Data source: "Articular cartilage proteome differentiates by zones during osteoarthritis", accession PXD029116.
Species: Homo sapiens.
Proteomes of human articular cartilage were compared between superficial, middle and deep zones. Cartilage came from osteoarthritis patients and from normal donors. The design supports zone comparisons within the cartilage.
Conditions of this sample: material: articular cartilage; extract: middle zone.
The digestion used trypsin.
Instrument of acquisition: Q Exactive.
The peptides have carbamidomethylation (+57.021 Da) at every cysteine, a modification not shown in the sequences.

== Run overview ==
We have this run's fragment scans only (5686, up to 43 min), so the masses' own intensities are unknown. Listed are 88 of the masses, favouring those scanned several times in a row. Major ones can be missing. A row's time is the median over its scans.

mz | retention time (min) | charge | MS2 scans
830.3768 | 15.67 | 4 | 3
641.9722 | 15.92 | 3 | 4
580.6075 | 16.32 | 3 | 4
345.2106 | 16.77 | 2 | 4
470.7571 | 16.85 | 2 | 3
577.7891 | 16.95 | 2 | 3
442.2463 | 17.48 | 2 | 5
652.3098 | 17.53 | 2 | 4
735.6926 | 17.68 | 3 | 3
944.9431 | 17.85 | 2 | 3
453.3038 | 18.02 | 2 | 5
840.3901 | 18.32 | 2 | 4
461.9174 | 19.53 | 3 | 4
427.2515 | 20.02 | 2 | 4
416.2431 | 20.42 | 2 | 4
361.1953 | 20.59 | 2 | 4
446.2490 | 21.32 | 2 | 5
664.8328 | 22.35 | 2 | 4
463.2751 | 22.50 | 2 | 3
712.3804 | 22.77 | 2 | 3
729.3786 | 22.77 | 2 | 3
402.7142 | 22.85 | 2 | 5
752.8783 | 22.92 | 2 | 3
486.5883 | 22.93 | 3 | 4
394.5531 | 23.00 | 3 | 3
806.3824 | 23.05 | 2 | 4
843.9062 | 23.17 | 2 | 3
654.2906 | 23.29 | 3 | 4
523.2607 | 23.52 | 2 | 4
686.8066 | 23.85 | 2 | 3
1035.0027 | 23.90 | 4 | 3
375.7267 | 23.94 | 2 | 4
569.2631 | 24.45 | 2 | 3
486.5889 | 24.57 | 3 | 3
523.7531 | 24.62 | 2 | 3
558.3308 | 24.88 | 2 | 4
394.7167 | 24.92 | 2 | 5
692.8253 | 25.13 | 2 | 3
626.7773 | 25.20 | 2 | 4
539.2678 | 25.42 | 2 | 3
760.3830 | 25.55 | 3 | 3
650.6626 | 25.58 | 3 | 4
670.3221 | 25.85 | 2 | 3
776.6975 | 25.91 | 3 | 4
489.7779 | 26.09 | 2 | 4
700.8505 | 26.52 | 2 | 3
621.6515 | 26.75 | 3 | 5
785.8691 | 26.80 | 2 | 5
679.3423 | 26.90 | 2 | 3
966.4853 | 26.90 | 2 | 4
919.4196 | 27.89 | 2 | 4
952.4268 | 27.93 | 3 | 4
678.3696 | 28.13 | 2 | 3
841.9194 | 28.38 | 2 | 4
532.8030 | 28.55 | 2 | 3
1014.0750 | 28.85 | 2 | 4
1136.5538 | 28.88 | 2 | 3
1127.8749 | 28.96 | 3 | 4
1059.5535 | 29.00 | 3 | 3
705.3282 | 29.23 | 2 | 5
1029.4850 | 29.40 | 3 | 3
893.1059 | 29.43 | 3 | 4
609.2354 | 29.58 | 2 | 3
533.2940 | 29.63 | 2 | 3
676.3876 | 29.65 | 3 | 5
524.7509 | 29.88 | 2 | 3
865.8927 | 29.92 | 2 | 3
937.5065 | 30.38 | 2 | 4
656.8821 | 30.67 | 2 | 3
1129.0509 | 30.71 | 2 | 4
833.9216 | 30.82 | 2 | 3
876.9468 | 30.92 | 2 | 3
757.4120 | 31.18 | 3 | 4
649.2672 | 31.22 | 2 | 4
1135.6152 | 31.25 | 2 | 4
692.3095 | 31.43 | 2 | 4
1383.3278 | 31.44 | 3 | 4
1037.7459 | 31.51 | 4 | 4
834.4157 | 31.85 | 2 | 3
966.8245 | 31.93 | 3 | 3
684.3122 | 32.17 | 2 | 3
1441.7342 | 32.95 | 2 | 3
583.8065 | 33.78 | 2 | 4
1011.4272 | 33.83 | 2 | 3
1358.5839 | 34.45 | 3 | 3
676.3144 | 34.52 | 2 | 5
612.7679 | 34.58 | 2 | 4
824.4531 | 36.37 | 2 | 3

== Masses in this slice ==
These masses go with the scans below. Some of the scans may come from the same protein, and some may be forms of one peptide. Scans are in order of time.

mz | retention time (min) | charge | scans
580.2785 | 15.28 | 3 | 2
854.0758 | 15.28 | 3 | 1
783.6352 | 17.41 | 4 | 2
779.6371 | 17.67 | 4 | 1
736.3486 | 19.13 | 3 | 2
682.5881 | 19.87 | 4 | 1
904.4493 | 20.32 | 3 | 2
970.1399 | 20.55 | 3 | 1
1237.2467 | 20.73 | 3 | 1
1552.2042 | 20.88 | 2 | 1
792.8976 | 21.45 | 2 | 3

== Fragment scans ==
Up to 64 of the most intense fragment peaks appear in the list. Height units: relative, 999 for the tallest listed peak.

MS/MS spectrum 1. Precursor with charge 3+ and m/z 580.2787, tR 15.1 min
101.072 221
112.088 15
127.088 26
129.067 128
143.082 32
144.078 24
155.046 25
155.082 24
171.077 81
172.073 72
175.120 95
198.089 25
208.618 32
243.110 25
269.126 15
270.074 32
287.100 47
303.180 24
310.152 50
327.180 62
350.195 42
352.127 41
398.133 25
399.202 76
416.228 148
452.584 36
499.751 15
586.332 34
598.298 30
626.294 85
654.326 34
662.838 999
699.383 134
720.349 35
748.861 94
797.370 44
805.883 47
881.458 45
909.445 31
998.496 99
Labelled peaks:
- y1 +R, 175.120
- y3 +GA, 303.180
- y4 +P[Oxidation], 416.228
- y4 2+, 208.618
- y6 +GL, 586.332
- y7 +P[Oxidation], 699.383
- y7 2+, 350.195
- y10 +P[Oxidation]GE, 998.496
- y10 2+, 499.751
- y13 2+ +P[Oxidation]GR, 662.838
- y14 2+ +D, 720.349
- y15 2+ +G, 748.861
- y16 2+ +N, 805.883
- b2 +GA, 129.067
- b3 +N, 243.110
- y4-NH3, 399.202
- y13-NH3 2+, 654.326
- y16-NH3 2+, 797.370
- b5-NH3, 398.133
- a2, 101.072
- internal P[Oxidation]G-CO, 143.082
- internal NG-CO, 144.078
- internal P[Oxidation]G, 171.077
- internal NG, 172.073
- internal NGD, 287.100
- internal P[Oxidation]GR, 327.180
- internal P[Oxidation]GRP[Oxidation]GE, 626.294
- R-NH3 immonium, 112.088
Shortlist:
1) GANGDP[Oxidation]GRP[Oxidation]GEP[Oxidation]GLP[Oxidation]GAR (0.70)
2) other (0.30)

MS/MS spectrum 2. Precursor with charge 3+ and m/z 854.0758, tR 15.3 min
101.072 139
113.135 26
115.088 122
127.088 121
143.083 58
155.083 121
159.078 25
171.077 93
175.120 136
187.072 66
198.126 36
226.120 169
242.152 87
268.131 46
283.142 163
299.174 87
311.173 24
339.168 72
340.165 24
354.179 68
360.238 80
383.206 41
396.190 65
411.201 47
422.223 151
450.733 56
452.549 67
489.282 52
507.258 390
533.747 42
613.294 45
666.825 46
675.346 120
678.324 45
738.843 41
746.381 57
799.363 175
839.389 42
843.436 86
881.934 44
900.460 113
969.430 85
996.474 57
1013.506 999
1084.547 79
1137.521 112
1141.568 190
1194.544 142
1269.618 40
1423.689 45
Labelled peaks:
- y1 +R, 175.120
- y3 +GK, 360.238
- y4 +E, 489.282
- y6 +GE, 675.346
- y7 +A, 746.381
- y8 +P, 843.436
- y8 2+, 422.223
- y9 +G, 900.460
- y9 2+, 450.733
- y10 +P[Oxidation], 1013.506
- y10 2+, 507.258
- y11 +A, 1084.547
- y12 +G, 1141.568
- y13 +Q, 1269.618
- y15 +GP, 1423.689
- b2 +GE, 187.072
- b6, 613.294
- b8 +GE, 799.363
- b10 +P[Oxidation]G, 969.430
- b11 2+ +P, 533.747
- b12 +A, 1137.521
- b13 +G, 1194.544
- b16 2+ +PQG, 738.843
- y10-NH3, 996.474
- a2, 159.078
- internal GP-CO, 127.088
- internal GP[Oxidation]-CO, 143.083
- internal GP, 155.083
- internal GP[Oxidation], 171.077
- internal PQ-CO, 198.126
- internal PQ, 226.120
- internal P[Oxidation]K, 242.152
- internal P[Oxidation]GP, 268.131
- internal GPQ, 283.142
- internal GP[Oxidation]K, 299.174
- internal P[Oxidation]GPA, 339.168
- internal GPQG, 340.165
- internal AGPQ, 354.179
- internal P[Oxidation]GPAG, 396.190
- Q immonium, 101.072
Shortlist:
1) GEQGP[Oxidation]KGEP[Oxidation]GPAGPQGAP[Oxidation]GPAGEEGKR (0.70)
2) other (0.30)

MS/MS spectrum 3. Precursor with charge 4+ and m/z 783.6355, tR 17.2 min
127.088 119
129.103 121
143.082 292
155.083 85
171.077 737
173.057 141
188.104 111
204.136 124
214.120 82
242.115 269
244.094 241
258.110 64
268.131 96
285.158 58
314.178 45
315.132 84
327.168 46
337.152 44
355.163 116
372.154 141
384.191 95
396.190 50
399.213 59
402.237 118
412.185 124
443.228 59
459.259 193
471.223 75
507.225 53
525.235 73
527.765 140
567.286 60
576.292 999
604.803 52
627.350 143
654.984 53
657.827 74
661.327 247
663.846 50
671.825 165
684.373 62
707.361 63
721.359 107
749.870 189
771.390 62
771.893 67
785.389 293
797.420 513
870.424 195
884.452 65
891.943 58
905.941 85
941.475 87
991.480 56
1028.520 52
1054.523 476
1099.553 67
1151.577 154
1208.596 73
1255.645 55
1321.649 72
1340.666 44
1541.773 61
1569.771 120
Labelled peaks:
- y2 +GK, 204.136
- y4 +PT, 402.237
- y5 +G, 459.259
- y7 +PA, 627.350
- y7 2+, 314.178
- y8 +G, 684.373
- y9 +P[Oxidation], 797.420
- y9 2+, 399.213
- y10 +S, 884.452
- y11 +G, 941.475
- y12 +P[Oxidation], 1054.523
- y12 2+, 527.765
- y13 +P, 1151.577
- y13 2+, 576.292
- y14 +G, 1208.596
- y14 2+, 604.803
- y15 +P[Oxidation], 1321.649
- y15 2+, 661.327
- b2 +DG, 173.057
- b3 +A, 244.094
- b4 +A, 315.132
- b5 +G, 372.154
- b6 +V, 471.223
- b15 2+, 671.825
- b16 2+ +V, 721.359
- b17 2+ +G, 749.870
- b18 +A, 1569.771
- b18 2+, 785.389
- b20 2+ +P[Oxidation]G, 870.424
- b21 2+ +A, 905.941
- y1-H2O, 129.103
- y13-H2O 2+, 567.286
- a6, 443.228
- a18, 1541.773
- internal GP-CO, 127.088
- internal AA, 143.082
- internal GP, 155.083
- internal P[Oxidation]G, 171.077
- internal GAP[Oxidation], 242.115
- internal P[Oxidation]GS, 258.110
- internal P[Oxidation]GP, 268.131
- internal GAVG, 285.158
- internal AGPT, 327.168
- internal P[Oxidation]GAP[Oxidation], 355.163
- internal P[Oxidation]GPAG, 396.190
- internal P[Oxidation]GAP[Oxidation]G, 412.185
- internal P[Oxidation]GPP[Oxidation]GS, 525.235
Shortlist:
1) DGAAGVKGDRGETGAVGAP[Oxidation]GAP[Oxidation]GPP[Oxidation]GSP[Oxidation]GPAGPTGK (0.75)
2) other (0.25)

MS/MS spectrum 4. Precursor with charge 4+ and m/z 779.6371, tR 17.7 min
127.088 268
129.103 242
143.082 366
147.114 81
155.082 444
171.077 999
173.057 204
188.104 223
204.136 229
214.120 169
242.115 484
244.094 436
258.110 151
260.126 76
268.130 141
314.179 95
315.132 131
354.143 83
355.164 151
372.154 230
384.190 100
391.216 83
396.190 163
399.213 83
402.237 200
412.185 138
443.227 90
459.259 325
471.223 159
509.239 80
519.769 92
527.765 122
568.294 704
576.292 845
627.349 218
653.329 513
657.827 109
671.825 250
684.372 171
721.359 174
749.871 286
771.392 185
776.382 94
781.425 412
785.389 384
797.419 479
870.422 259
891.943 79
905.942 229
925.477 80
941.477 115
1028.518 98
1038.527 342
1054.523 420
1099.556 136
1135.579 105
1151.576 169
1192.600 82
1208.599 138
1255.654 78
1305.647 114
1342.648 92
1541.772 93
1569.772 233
Labelled peaks:
- y1 +K, 147.114
- y2 +G, 204.136
- y4 +PT, 402.237
- y5 +G, 459.259
- y7 +PA, 627.349
- y7 2+, 314.179
- y8 +G, 684.372
- y9 +P[Oxidation], 797.419
- y9 2+, 399.213
- y11 +GS, 941.477
- y12 +P[Oxidation], 1054.523
- y12 2+, 527.765
- y13 +P, 1151.576
- y13 2+, 576.292
- y14 +G, 1208.599
- y15 +P, 1305.647
- y15 2+, 653.329
- b2 +DG, 173.057
- b3 +A, 244.094
- b4 +A, 315.132
- b5 +G, 372.154
- b6 +V, 471.223
- b15, 1342.648
- b15 2+, 671.825
- b16 2+ +V, 721.359
- b17 2+ +G, 749.871
- b18 +A, 1569.772
- b18 2+, 785.389
- b20 2+ +P[Oxidation]G, 870.422
- b21 2+ +A, 905.942
- y1-H2O, 129.103
- b5-H2O, 354.143
- b18-H2O 2+, 776.382
- a6, 443.227
- a18, 1541.772
- internal PG-CO, 127.088
- internal AA, 143.082
- internal PG, 155.082
- internal P[Oxidation]G, 171.077
- internal GAP[Oxidation], 242.115
- internal P[Oxidation]GS, 258.110
- internal GPP[Oxidation], 268.130
- internal PP[Oxidation]GS, 355.164
- internal P[Oxidation]GAPG, 396.190
- internal PGPP[Oxidation]GS, 509.239
Shortlist:
1) DGAAGVKGDRGETGAVGAP[Oxidation]GAPGPP[Oxidation]GSP[Oxidation]GPAGPTGK (0.50)
2) DGAAGVKGDRGETGAVGAP[Oxidation]GAP[Oxidation]GPP[Oxidation]GSPGPAGPTGK (0.10)
3) DGAAGVKGDRGETGAVGAP[Oxidation]GAP[Oxidation]GPPGSP[Oxidation]GPAGPTGK (0.10)
4) other (0.30)

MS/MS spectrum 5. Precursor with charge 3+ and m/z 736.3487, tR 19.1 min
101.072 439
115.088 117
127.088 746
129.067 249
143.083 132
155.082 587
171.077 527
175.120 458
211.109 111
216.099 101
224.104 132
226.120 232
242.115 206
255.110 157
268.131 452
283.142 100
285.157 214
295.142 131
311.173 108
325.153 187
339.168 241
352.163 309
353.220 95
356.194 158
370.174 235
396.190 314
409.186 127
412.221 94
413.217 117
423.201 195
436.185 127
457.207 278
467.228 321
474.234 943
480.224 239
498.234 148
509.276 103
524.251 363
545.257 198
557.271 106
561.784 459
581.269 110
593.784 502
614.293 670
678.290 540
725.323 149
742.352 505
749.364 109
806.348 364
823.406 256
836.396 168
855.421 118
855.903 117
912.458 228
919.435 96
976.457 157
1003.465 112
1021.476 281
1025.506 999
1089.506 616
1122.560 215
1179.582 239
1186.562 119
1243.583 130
Labelled peaks:
- y1 +R, 175.120
- y4 +P[Oxidation]GE, 474.234
- y6 +GM[Oxidation], 678.290
- y7 +Q, 806.348
- y8 +L, 919.435
- y9 +G, 976.457
- y10 +P[Oxidation], 1089.506
- y10 2+, 545.257
- y11 +P, 1186.562
- y11 2+, 593.784
- y12 +G, 1243.583
- b2 +GA, 129.067
- b3 +S, 216.099
- b5 +GP, 370.174
- b7 +AG, 498.234
- b11, 836.396
- b13 +QG, 1021.476
- y4-NH3, 457.207
- y5-CH4SO, 557.271
- y6-CH4SO, 614.293
- y7-CH4SO, 742.352
- y9-CH4SO, 912.458
- y10-CH4SO, 1025.506
- y11-CH4SO, 1122.560
- y11-CH4SO 2+, 561.784
- y12-CH4SO, 1179.582
- b4-H2O, 255.110
- b5-H2O, 352.163
- b6-H2O, 423.201
- b7-H2O, 480.224
- b13-H2O, 1003.465
- a2, 101.072
- internal GP-CO, 127.088
- internal P[Oxidation]G-CO, 143.083
- internal GP, 155.082
- internal P[Oxidation]G, 171.077
- internal PP[Oxidation], 211.109
- internal SGP-H2O, 224.104
- internal GPA, 226.120
- internal SGP, 242.115
- internal GPP[Oxidation], 268.131
- internal QGP, 283.142
- internal GPP[Oxidation]G, 325.153
- internal AGPP[Oxidation], 339.168
- internal GLQG, 356.194
- internal QGPP[Oxidation], 396.190
- internal P[Oxidation]GLQ, 412.221
- internal PP[Oxidation]GAQ, 467.228
- internal PP[Oxidation]GLQ, 509.276
- internal PP[Oxidation]GAQG, 524.251
Shortlist:
1) GASGPAGPP[Oxidation]GAQGPP[Oxidation]GLQGM[Oxidation]P[Oxidation]GER (0.70)
2) other (0.30)

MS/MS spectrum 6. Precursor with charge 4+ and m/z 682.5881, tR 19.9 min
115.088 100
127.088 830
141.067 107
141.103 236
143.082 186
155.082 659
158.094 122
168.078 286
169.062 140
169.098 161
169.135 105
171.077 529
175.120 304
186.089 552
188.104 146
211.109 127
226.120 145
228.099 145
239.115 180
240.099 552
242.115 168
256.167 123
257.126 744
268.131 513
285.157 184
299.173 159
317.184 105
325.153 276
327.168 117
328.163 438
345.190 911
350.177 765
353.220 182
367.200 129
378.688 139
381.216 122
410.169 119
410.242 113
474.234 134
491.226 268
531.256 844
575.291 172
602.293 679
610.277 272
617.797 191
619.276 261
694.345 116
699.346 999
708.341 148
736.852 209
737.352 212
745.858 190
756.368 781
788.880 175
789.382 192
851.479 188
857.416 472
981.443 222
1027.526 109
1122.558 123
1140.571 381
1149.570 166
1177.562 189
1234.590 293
Labelled peaks:
- y1 +R, 175.120
- y3 +P[Oxidation]G, 345.190
- y4 +E, 474.234
- y5 +G, 531.256
- y6 +A, 602.293
- y7 +P, 699.346
- y7 2+, 350.177
- y8 +G, 756.368
- y8 2+, 378.688
- y9 +T, 857.416
- y11 +GL, 1027.526
- y12 +P[Oxidation], 1140.571
- b2 +QG, 186.089
- b3 +A, 257.126
- b17 2+, 745.858
- y3-NH3, 328.163
- y12-H2O, 1122.558
- b2-H2O, 168.078
- b2-NH3, 169.062
- b3-H2O, 239.115
- b3-NH3, 240.099
- b5-NH3, 410.169
- b14-H2O 2+, 610.277
- b16-H2O 2+, 708.341
- b17-H2O 2+, 736.852
- a2, 158.094
- internal GP-CO, 127.088
- internal PA-CO, 141.103
- internal P[Oxidation]G-CO, 143.082
- internal GP, 155.082
- internal PA, 169.098
- internal P[Oxidation]G, 171.077
- internal PP[Oxidation], 211.109
- internal GPA, 226.120
- internal GAP[Oxidation], 242.115
- internal GPP[Oxidation], 268.131
- internal GPP[Oxidation]G, 325.153
- internal TGPA, 327.168
- internal P[Oxidation]GPV, 367.200
- internal PP[Oxidation]GL, 381.216
- b17-H2O 2+ isotope, 737.352
Shortlist:
1) QGAP[Oxidation]GASGDRGPP[Oxidation]GPVGPP[Oxidation]GLTGPAGEP[Oxidation]GR (0.35)
2) other (0.65)

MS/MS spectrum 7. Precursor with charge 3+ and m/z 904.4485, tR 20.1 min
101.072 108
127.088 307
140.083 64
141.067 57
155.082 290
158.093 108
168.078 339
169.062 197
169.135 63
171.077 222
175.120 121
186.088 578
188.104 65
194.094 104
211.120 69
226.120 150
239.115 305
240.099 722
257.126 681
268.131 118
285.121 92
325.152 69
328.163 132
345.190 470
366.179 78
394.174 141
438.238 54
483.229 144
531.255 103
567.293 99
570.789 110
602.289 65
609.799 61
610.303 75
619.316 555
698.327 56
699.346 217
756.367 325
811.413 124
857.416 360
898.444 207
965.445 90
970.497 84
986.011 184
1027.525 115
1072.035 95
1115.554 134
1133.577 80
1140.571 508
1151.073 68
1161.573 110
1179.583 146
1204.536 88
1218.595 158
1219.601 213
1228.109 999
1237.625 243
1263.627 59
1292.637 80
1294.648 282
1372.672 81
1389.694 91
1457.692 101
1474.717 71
Labelled peaks:
- y1 +R, 175.120
- y3 +P[Oxidation]G, 345.190
- y5 +GE, 531.255
- y6 +A, 602.289
- y7 +P, 699.346
- y8 +G, 756.367
- y9 +T, 857.416
- y10 +L, 970.497
- y11 +G, 1027.525
- y12 +P[Oxidation], 1140.571
- y12 2+, 570.789
- y13 +P, 1237.625
- y13 2+, 619.316
- y14 +G, 1294.648
- y21 2+, 986.011
- y23 2+ +GD, 1072.035
- y24 2+ +S, 1115.554
- y25 2+ +A, 1151.073
- y26 2+ +G, 1179.583
- y27 2+ +P, 1228.109
- y28 2+ +A, 1263.627
- b2 +QG, 186.088
- b3 +A, 257.126
- b17, 1474.717
- y3-NH3, 328.163
- b2-H2O, 168.078
- b2-NH3, 169.062
- b3-H2O, 239.115
- b3-NH3, 240.099
- b5-NH3, 394.174
- b14-NH3, 1204.536
- b17-NH3, 1457.692
- a1, 101.072
- a2, 158.093
- precursor-H2O 3+, 898.444
- internal PG-CO, 127.088
- internal PG, 155.082
- internal P[Oxidation]G, 171.077
- internal GAP, 226.120
- internal GPP[Oxidation], 268.131
- internal GPP[Oxidation]G, 325.152
Shortlist:
1) QGAPGASGDRGPP[Oxidation]GPVGPP[Oxidation]GLTGPAGEP[Oxidation]GR (0.65)
2) other (0.35)

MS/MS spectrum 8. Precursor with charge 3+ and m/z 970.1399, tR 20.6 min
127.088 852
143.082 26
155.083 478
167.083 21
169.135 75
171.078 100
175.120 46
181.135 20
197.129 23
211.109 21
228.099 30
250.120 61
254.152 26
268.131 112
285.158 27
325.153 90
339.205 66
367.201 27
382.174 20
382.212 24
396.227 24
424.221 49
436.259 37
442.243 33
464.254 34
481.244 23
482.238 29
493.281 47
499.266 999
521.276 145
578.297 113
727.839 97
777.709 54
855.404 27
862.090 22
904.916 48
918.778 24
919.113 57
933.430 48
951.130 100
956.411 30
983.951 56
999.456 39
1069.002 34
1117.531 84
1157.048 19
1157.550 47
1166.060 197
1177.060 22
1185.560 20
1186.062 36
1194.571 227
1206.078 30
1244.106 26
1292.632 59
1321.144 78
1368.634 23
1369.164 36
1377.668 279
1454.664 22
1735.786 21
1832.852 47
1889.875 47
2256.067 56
Labelled peaks:
- y1 +R, 175.120
- y4 +PP[Oxidation]G, 442.243
- y5 +G, 499.266
- y9, 855.404
- y11 +GS, 999.456
- y15, 1454.664
- y15 2+, 727.839
- y19 2+, 904.916
- y20 2+ +G, 933.430
- y21 2+ +T, 983.951
- y23 2+ +GL, 1069.002
- y24 2+ +P, 1117.531
- y25 2+ +P, 1166.060
- y26 2+ +G, 1194.571
- y27 2+ +V, 1244.106
- y28 2+ +P, 1292.632
- y29 2+ +G, 1321.144
- y30 2+ +P[Oxidation], 1377.668
- y30 3+, 918.778
- y31 3+ +P, 951.130
- b2 +GP, 155.083
- b3 +P[Oxidation], 268.131
- b4 +G, 325.153
- b6 +PV, 521.276
- b7 +G, 578.297
- y5-NH3, 482.238
- y25-H2O 2+, 1157.048
- y25-NH3 2+, 1157.550
- y26-H2O 2+, 1185.560
- y26-NH3 2+, 1186.062
- y30-NH3 2+, 1369.164
- b3-H2O, 250.120
- a2, 127.088
- a6, 493.281
- internal P[Oxidation]G-CO, 143.082
- internal PV-CO, 169.135
- internal P[Oxidation]G, 171.078
- internal PV, 197.129
- internal PP[Oxidation], 211.109
- internal GPV, 254.152
- internal P[Oxidation]GPV, 367.201
- internal P[Oxidation]GPVG, 424.221
- internal PP[Oxidation]GPV, 464.254
- y30 3+ isotope, 919.113
Shortlist:
1) GPP[Oxidation]GPVGPPGLTGPAGEP[Oxidation]GREGSP[Oxidation]GADGPP[Oxidation]GR (0.70)
2) other (0.30)

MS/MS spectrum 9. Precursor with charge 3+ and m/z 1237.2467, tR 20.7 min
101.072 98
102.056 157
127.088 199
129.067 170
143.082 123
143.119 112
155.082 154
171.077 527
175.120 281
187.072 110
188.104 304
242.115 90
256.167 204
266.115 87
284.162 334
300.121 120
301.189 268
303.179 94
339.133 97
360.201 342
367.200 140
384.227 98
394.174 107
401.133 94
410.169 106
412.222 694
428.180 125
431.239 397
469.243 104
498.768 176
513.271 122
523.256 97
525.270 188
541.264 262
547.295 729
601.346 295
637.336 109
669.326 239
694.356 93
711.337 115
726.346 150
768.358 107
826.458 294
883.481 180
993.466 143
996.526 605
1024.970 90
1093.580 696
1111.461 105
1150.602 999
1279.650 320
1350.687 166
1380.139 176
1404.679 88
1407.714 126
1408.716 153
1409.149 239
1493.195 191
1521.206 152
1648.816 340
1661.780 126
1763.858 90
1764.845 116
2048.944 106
Labelled peaks:
- y1 +R, 175.120
- y2 +Q, 303.179
- y3 +G, 360.201
- y4 +A, 431.239
- y6 +GL, 601.346
- y8 +PQ, 826.458
- y9 +G, 883.481
- y10 +P[Oxidation], 996.526
- y10 2+, 498.768
- y11 +P, 1093.580
- y11 2+, 547.295
- y12 +G, 1150.602
- y13 +E, 1279.650
- y14 +A, 1350.687
- y15 +G, 1407.714
- y18 +GPS, 1648.816
- y22, 2048.944
- y22 2+, 1024.970
- y29 2+, 1380.139
- y33 2+, 1521.206
- b2 +AG, 129.067
- b5 +EP[Oxidation]G, 428.180
- b6 +L, 541.264
- b7 +Q, 669.326
- b8 +G, 726.346
- b18, 1661.780
- b5-H2O, 410.169
- b6-H2O, 523.256
- a2, 101.072
- a6, 513.271
- internal GP-CO, 127.088
- internal P[Oxidation]G-CO, 143.082
- internal GP, 155.082
- internal P[Oxidation]G, 171.077
- internal GE, 187.072
- internal GPS, 242.115
- internal P[Oxidation]GL, 284.162
- internal GEP[Oxidation], 300.121
- internal P[Oxidation]GDD, 401.133
- internal P[Oxidation]GLQ, 412.222
- internal P[Oxidation]GLQG, 469.243
- internal PP[Oxidation]GEK, 525.270
- E immonium, 102.056
- y15 isotope, 1408.716
Shortlist:
1) AGEP[Oxidation]GLQGPAGPP[Oxidation]GEKGEP[Oxidation]GDDGPSGAEGPP[Oxidation]GPQGLAGQR (0.65)
2) other (0.35)

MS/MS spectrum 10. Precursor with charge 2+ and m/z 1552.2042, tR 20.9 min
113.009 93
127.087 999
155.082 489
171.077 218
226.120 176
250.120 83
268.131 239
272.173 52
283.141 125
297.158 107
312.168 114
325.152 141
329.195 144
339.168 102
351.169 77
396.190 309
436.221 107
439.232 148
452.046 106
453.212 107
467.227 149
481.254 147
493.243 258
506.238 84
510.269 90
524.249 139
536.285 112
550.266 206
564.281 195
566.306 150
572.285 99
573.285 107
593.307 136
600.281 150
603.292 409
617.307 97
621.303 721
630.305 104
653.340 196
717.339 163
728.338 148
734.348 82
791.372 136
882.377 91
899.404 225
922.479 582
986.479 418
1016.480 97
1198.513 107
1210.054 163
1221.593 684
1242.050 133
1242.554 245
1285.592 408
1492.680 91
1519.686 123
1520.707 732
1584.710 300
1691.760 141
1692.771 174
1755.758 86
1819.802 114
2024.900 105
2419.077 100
Labelled peaks:
- y2 +PR, 272.173
- y3 +G, 329.195
- y5 +P[Oxidation]M, 573.285
- y6 +G, 630.305
- y7 +S, 717.339
- y10 +P[Oxidation]GV, 986.479
- y13 +P[Oxidation]GE, 1285.592
- y16 +P[Oxidation]GE, 1584.710
- y18 +GN, 1755.758
- y25 2+, 1242.050
- b2 +GP, 155.082
- b3 +P[Oxidation], 268.131
- b4 +G, 325.152
- b6 +PA, 493.243
- b7 +G, 550.266
- b8 +A, 621.303
- b9 +P[Oxidation], 734.348
- b10 +G, 791.372
- b12 +PQ, 1016.480
- y3-NH3, 312.168
- b3-H2O, 250.120
- b8-H2O, 603.292
- a2, 127.087
- a4, 297.158
- a8, 593.307
- internal P[Oxidation]G, 171.077
- internal PQ, 226.120
- internal GPQ, 283.141
- internal P[Oxidation]GPA, 339.168
- internal P[Oxidation]GPQ, 396.190
- internal PP[Oxidation]GPA, 436.221
- internal P[Oxidation]GPQG, 453.212
- internal P[Oxidation]GPAGA, 467.227
- internal P[Oxidation]GPQGF, 600.281
- y25 2+ isotope, 1242.554
Shortlist:
1) GPP[Oxidation]GPAGAP[Oxidation]GPQGFQGNP[Oxidation]GEP[Oxidation]GEP[Oxidation]GVSGP[Oxidation]MGPR (0.40)
2) GPP[Oxidation]GPAGAP[Oxidation]GPQGFQGNP[Oxidation]GEP[Oxidation]GEP[Oxidation]GVSGPM[Oxidation]GPR (0.25)
3) GP[Oxidation]PGPAGAP[Oxidation]GPQGFQGNP[Oxidation]GEP[Oxidation]GEP[Oxidation]GVSGP[Oxidation]MGPR (0.05)
4) other (0.30)

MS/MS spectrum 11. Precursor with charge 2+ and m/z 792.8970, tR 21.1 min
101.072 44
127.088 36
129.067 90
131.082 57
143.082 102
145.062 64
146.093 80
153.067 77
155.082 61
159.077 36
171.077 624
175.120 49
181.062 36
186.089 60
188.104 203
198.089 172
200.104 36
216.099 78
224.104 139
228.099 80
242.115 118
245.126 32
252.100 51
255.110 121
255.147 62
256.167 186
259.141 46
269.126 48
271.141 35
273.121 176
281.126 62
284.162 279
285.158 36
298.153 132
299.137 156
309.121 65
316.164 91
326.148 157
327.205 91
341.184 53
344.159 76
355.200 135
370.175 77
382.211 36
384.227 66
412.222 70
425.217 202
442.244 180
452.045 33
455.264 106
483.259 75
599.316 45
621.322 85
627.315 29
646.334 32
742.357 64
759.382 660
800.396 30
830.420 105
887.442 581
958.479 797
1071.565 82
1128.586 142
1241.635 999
Labelled peaks:
- y1 +R, 175.120
- y4 +P[Oxidation]GP, 442.244
- y6 +GF, 646.334
- y7 +P[Oxidation], 759.382
- y8 +A, 830.420
- y9 +G, 887.442
- y10 +A, 958.479
- y11 +I, 1071.565
- y12 +G, 1128.586
- y13 +P[Oxidation], 1241.635
- y13 2+, 621.322
- b2 +GS, 145.062
- b3 +A, 216.099
- b4 +G, 273.121
- b5 +A, 344.159
- b8 +P[Oxidation]GI, 627.315
- y2-NH3, 255.147
- y4-NH3, 425.217
- y7-NH3, 742.357
- b3-H2O, 198.089
- b4-H2O, 255.110
- b5-H2O, 326.148
- a3, 188.104
- a4, 245.126
- a5, 316.164
- a8, 599.316
- internal AG-CO, 101.072
- internal GP-CO, 127.088
- internal AG, 129.067
- internal SA-CO, 131.082
- internal P[Oxidation]G-CO, 143.082
- internal GP, 155.082
- internal SA, 159.077
- internal P[Oxidation]G, 171.077
- internal AGA, 200.104
- internal GAP[Oxidation], 242.115
- internal P[Oxidation]GI, 284.162
- internal GAP[Oxidation]G, 299.137
- internal AP[Oxidation]GI, 355.200
- internal P[Oxidation]GIAG, 412.222
- internal P[Oxidation]GIAGA, 483.259
Shortlist:
1) GSAGAP[Oxidation]GIAGAP[Oxidation]GFP[Oxidation]GPR (0.70)
2) other (0.30)

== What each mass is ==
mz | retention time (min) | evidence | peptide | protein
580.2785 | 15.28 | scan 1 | GANGDP[Oxidation]GRP[Oxidation]GEP[Oxidation]GLP[Oxidation]GAR (uncertain) | COL2A1, if the peptide is right
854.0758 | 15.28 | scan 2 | GEQGP[Oxidation]KGEP[Oxidation]GPAGPQGAP[Oxidation]GPAGEEGKR (uncertain) | COL2A1, if the peptide is right
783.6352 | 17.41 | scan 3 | DGAAGVKGDRGETGAVGAP[Oxidation]GAP[Oxidation]GPP[Oxidation]GSP[Oxidation]GPAGPTGK (uncertain) | COL2A1, if the peptide is right
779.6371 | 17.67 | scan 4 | DGAAGVKGDRGETGAVGAP[Oxidation]GAPGPP[Oxidation]GSP[Oxidation]GPAGPTGK (only a guess) | COL2A1, if the peptide is right
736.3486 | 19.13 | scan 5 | GASGPAGPP[Oxidation]GAQGPP[Oxidation]GLQGM[Oxidation]P[Oxidation]GER (uncertain) | COL2A1, if the peptide is right
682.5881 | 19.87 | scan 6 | QGAP[Oxidation]GASGDRGPP[Oxidation]GPVGPP[Oxidation]GLTGPAGEP[Oxidation]GR (only a guess) | COL2A1, if the peptide is right
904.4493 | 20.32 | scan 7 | QGAPGASGDRGPP[Oxidation]GPVGPP[Oxidation]GLTGPAGEP[Oxidation]GR (uncertain) | COL2A1, if the peptide is right
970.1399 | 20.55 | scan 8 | GPP[Oxidation]GPVGPPGLTGPAGEP[Oxidation]GREGSP[Oxidation]GADGPP[Oxidation]GR (uncertain) | COL2A1, if the peptide is right
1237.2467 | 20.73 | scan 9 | AGEP[Oxidation]GLQGPAGPP[Oxidation]GEKGEP[Oxidation]GDDGPSGAEGPP[Oxidation]GPQGLAGQR (uncertain) | COL2A1, if the peptide is right
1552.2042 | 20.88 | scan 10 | GPP[Oxidation]GPAGAP[Oxidation]GPQGFQGNP[Oxidation]GEP[Oxidation]GEP[Oxidation]GVSGP[Oxidation]MGPR (only a guess) | COL2A1, if the peptide is right
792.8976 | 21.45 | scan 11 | GSAGAP[Oxidation]GIAGAP[Oxidation]GFP[Oxidation]GPR (uncertain) | COL2A1, if the peptide is right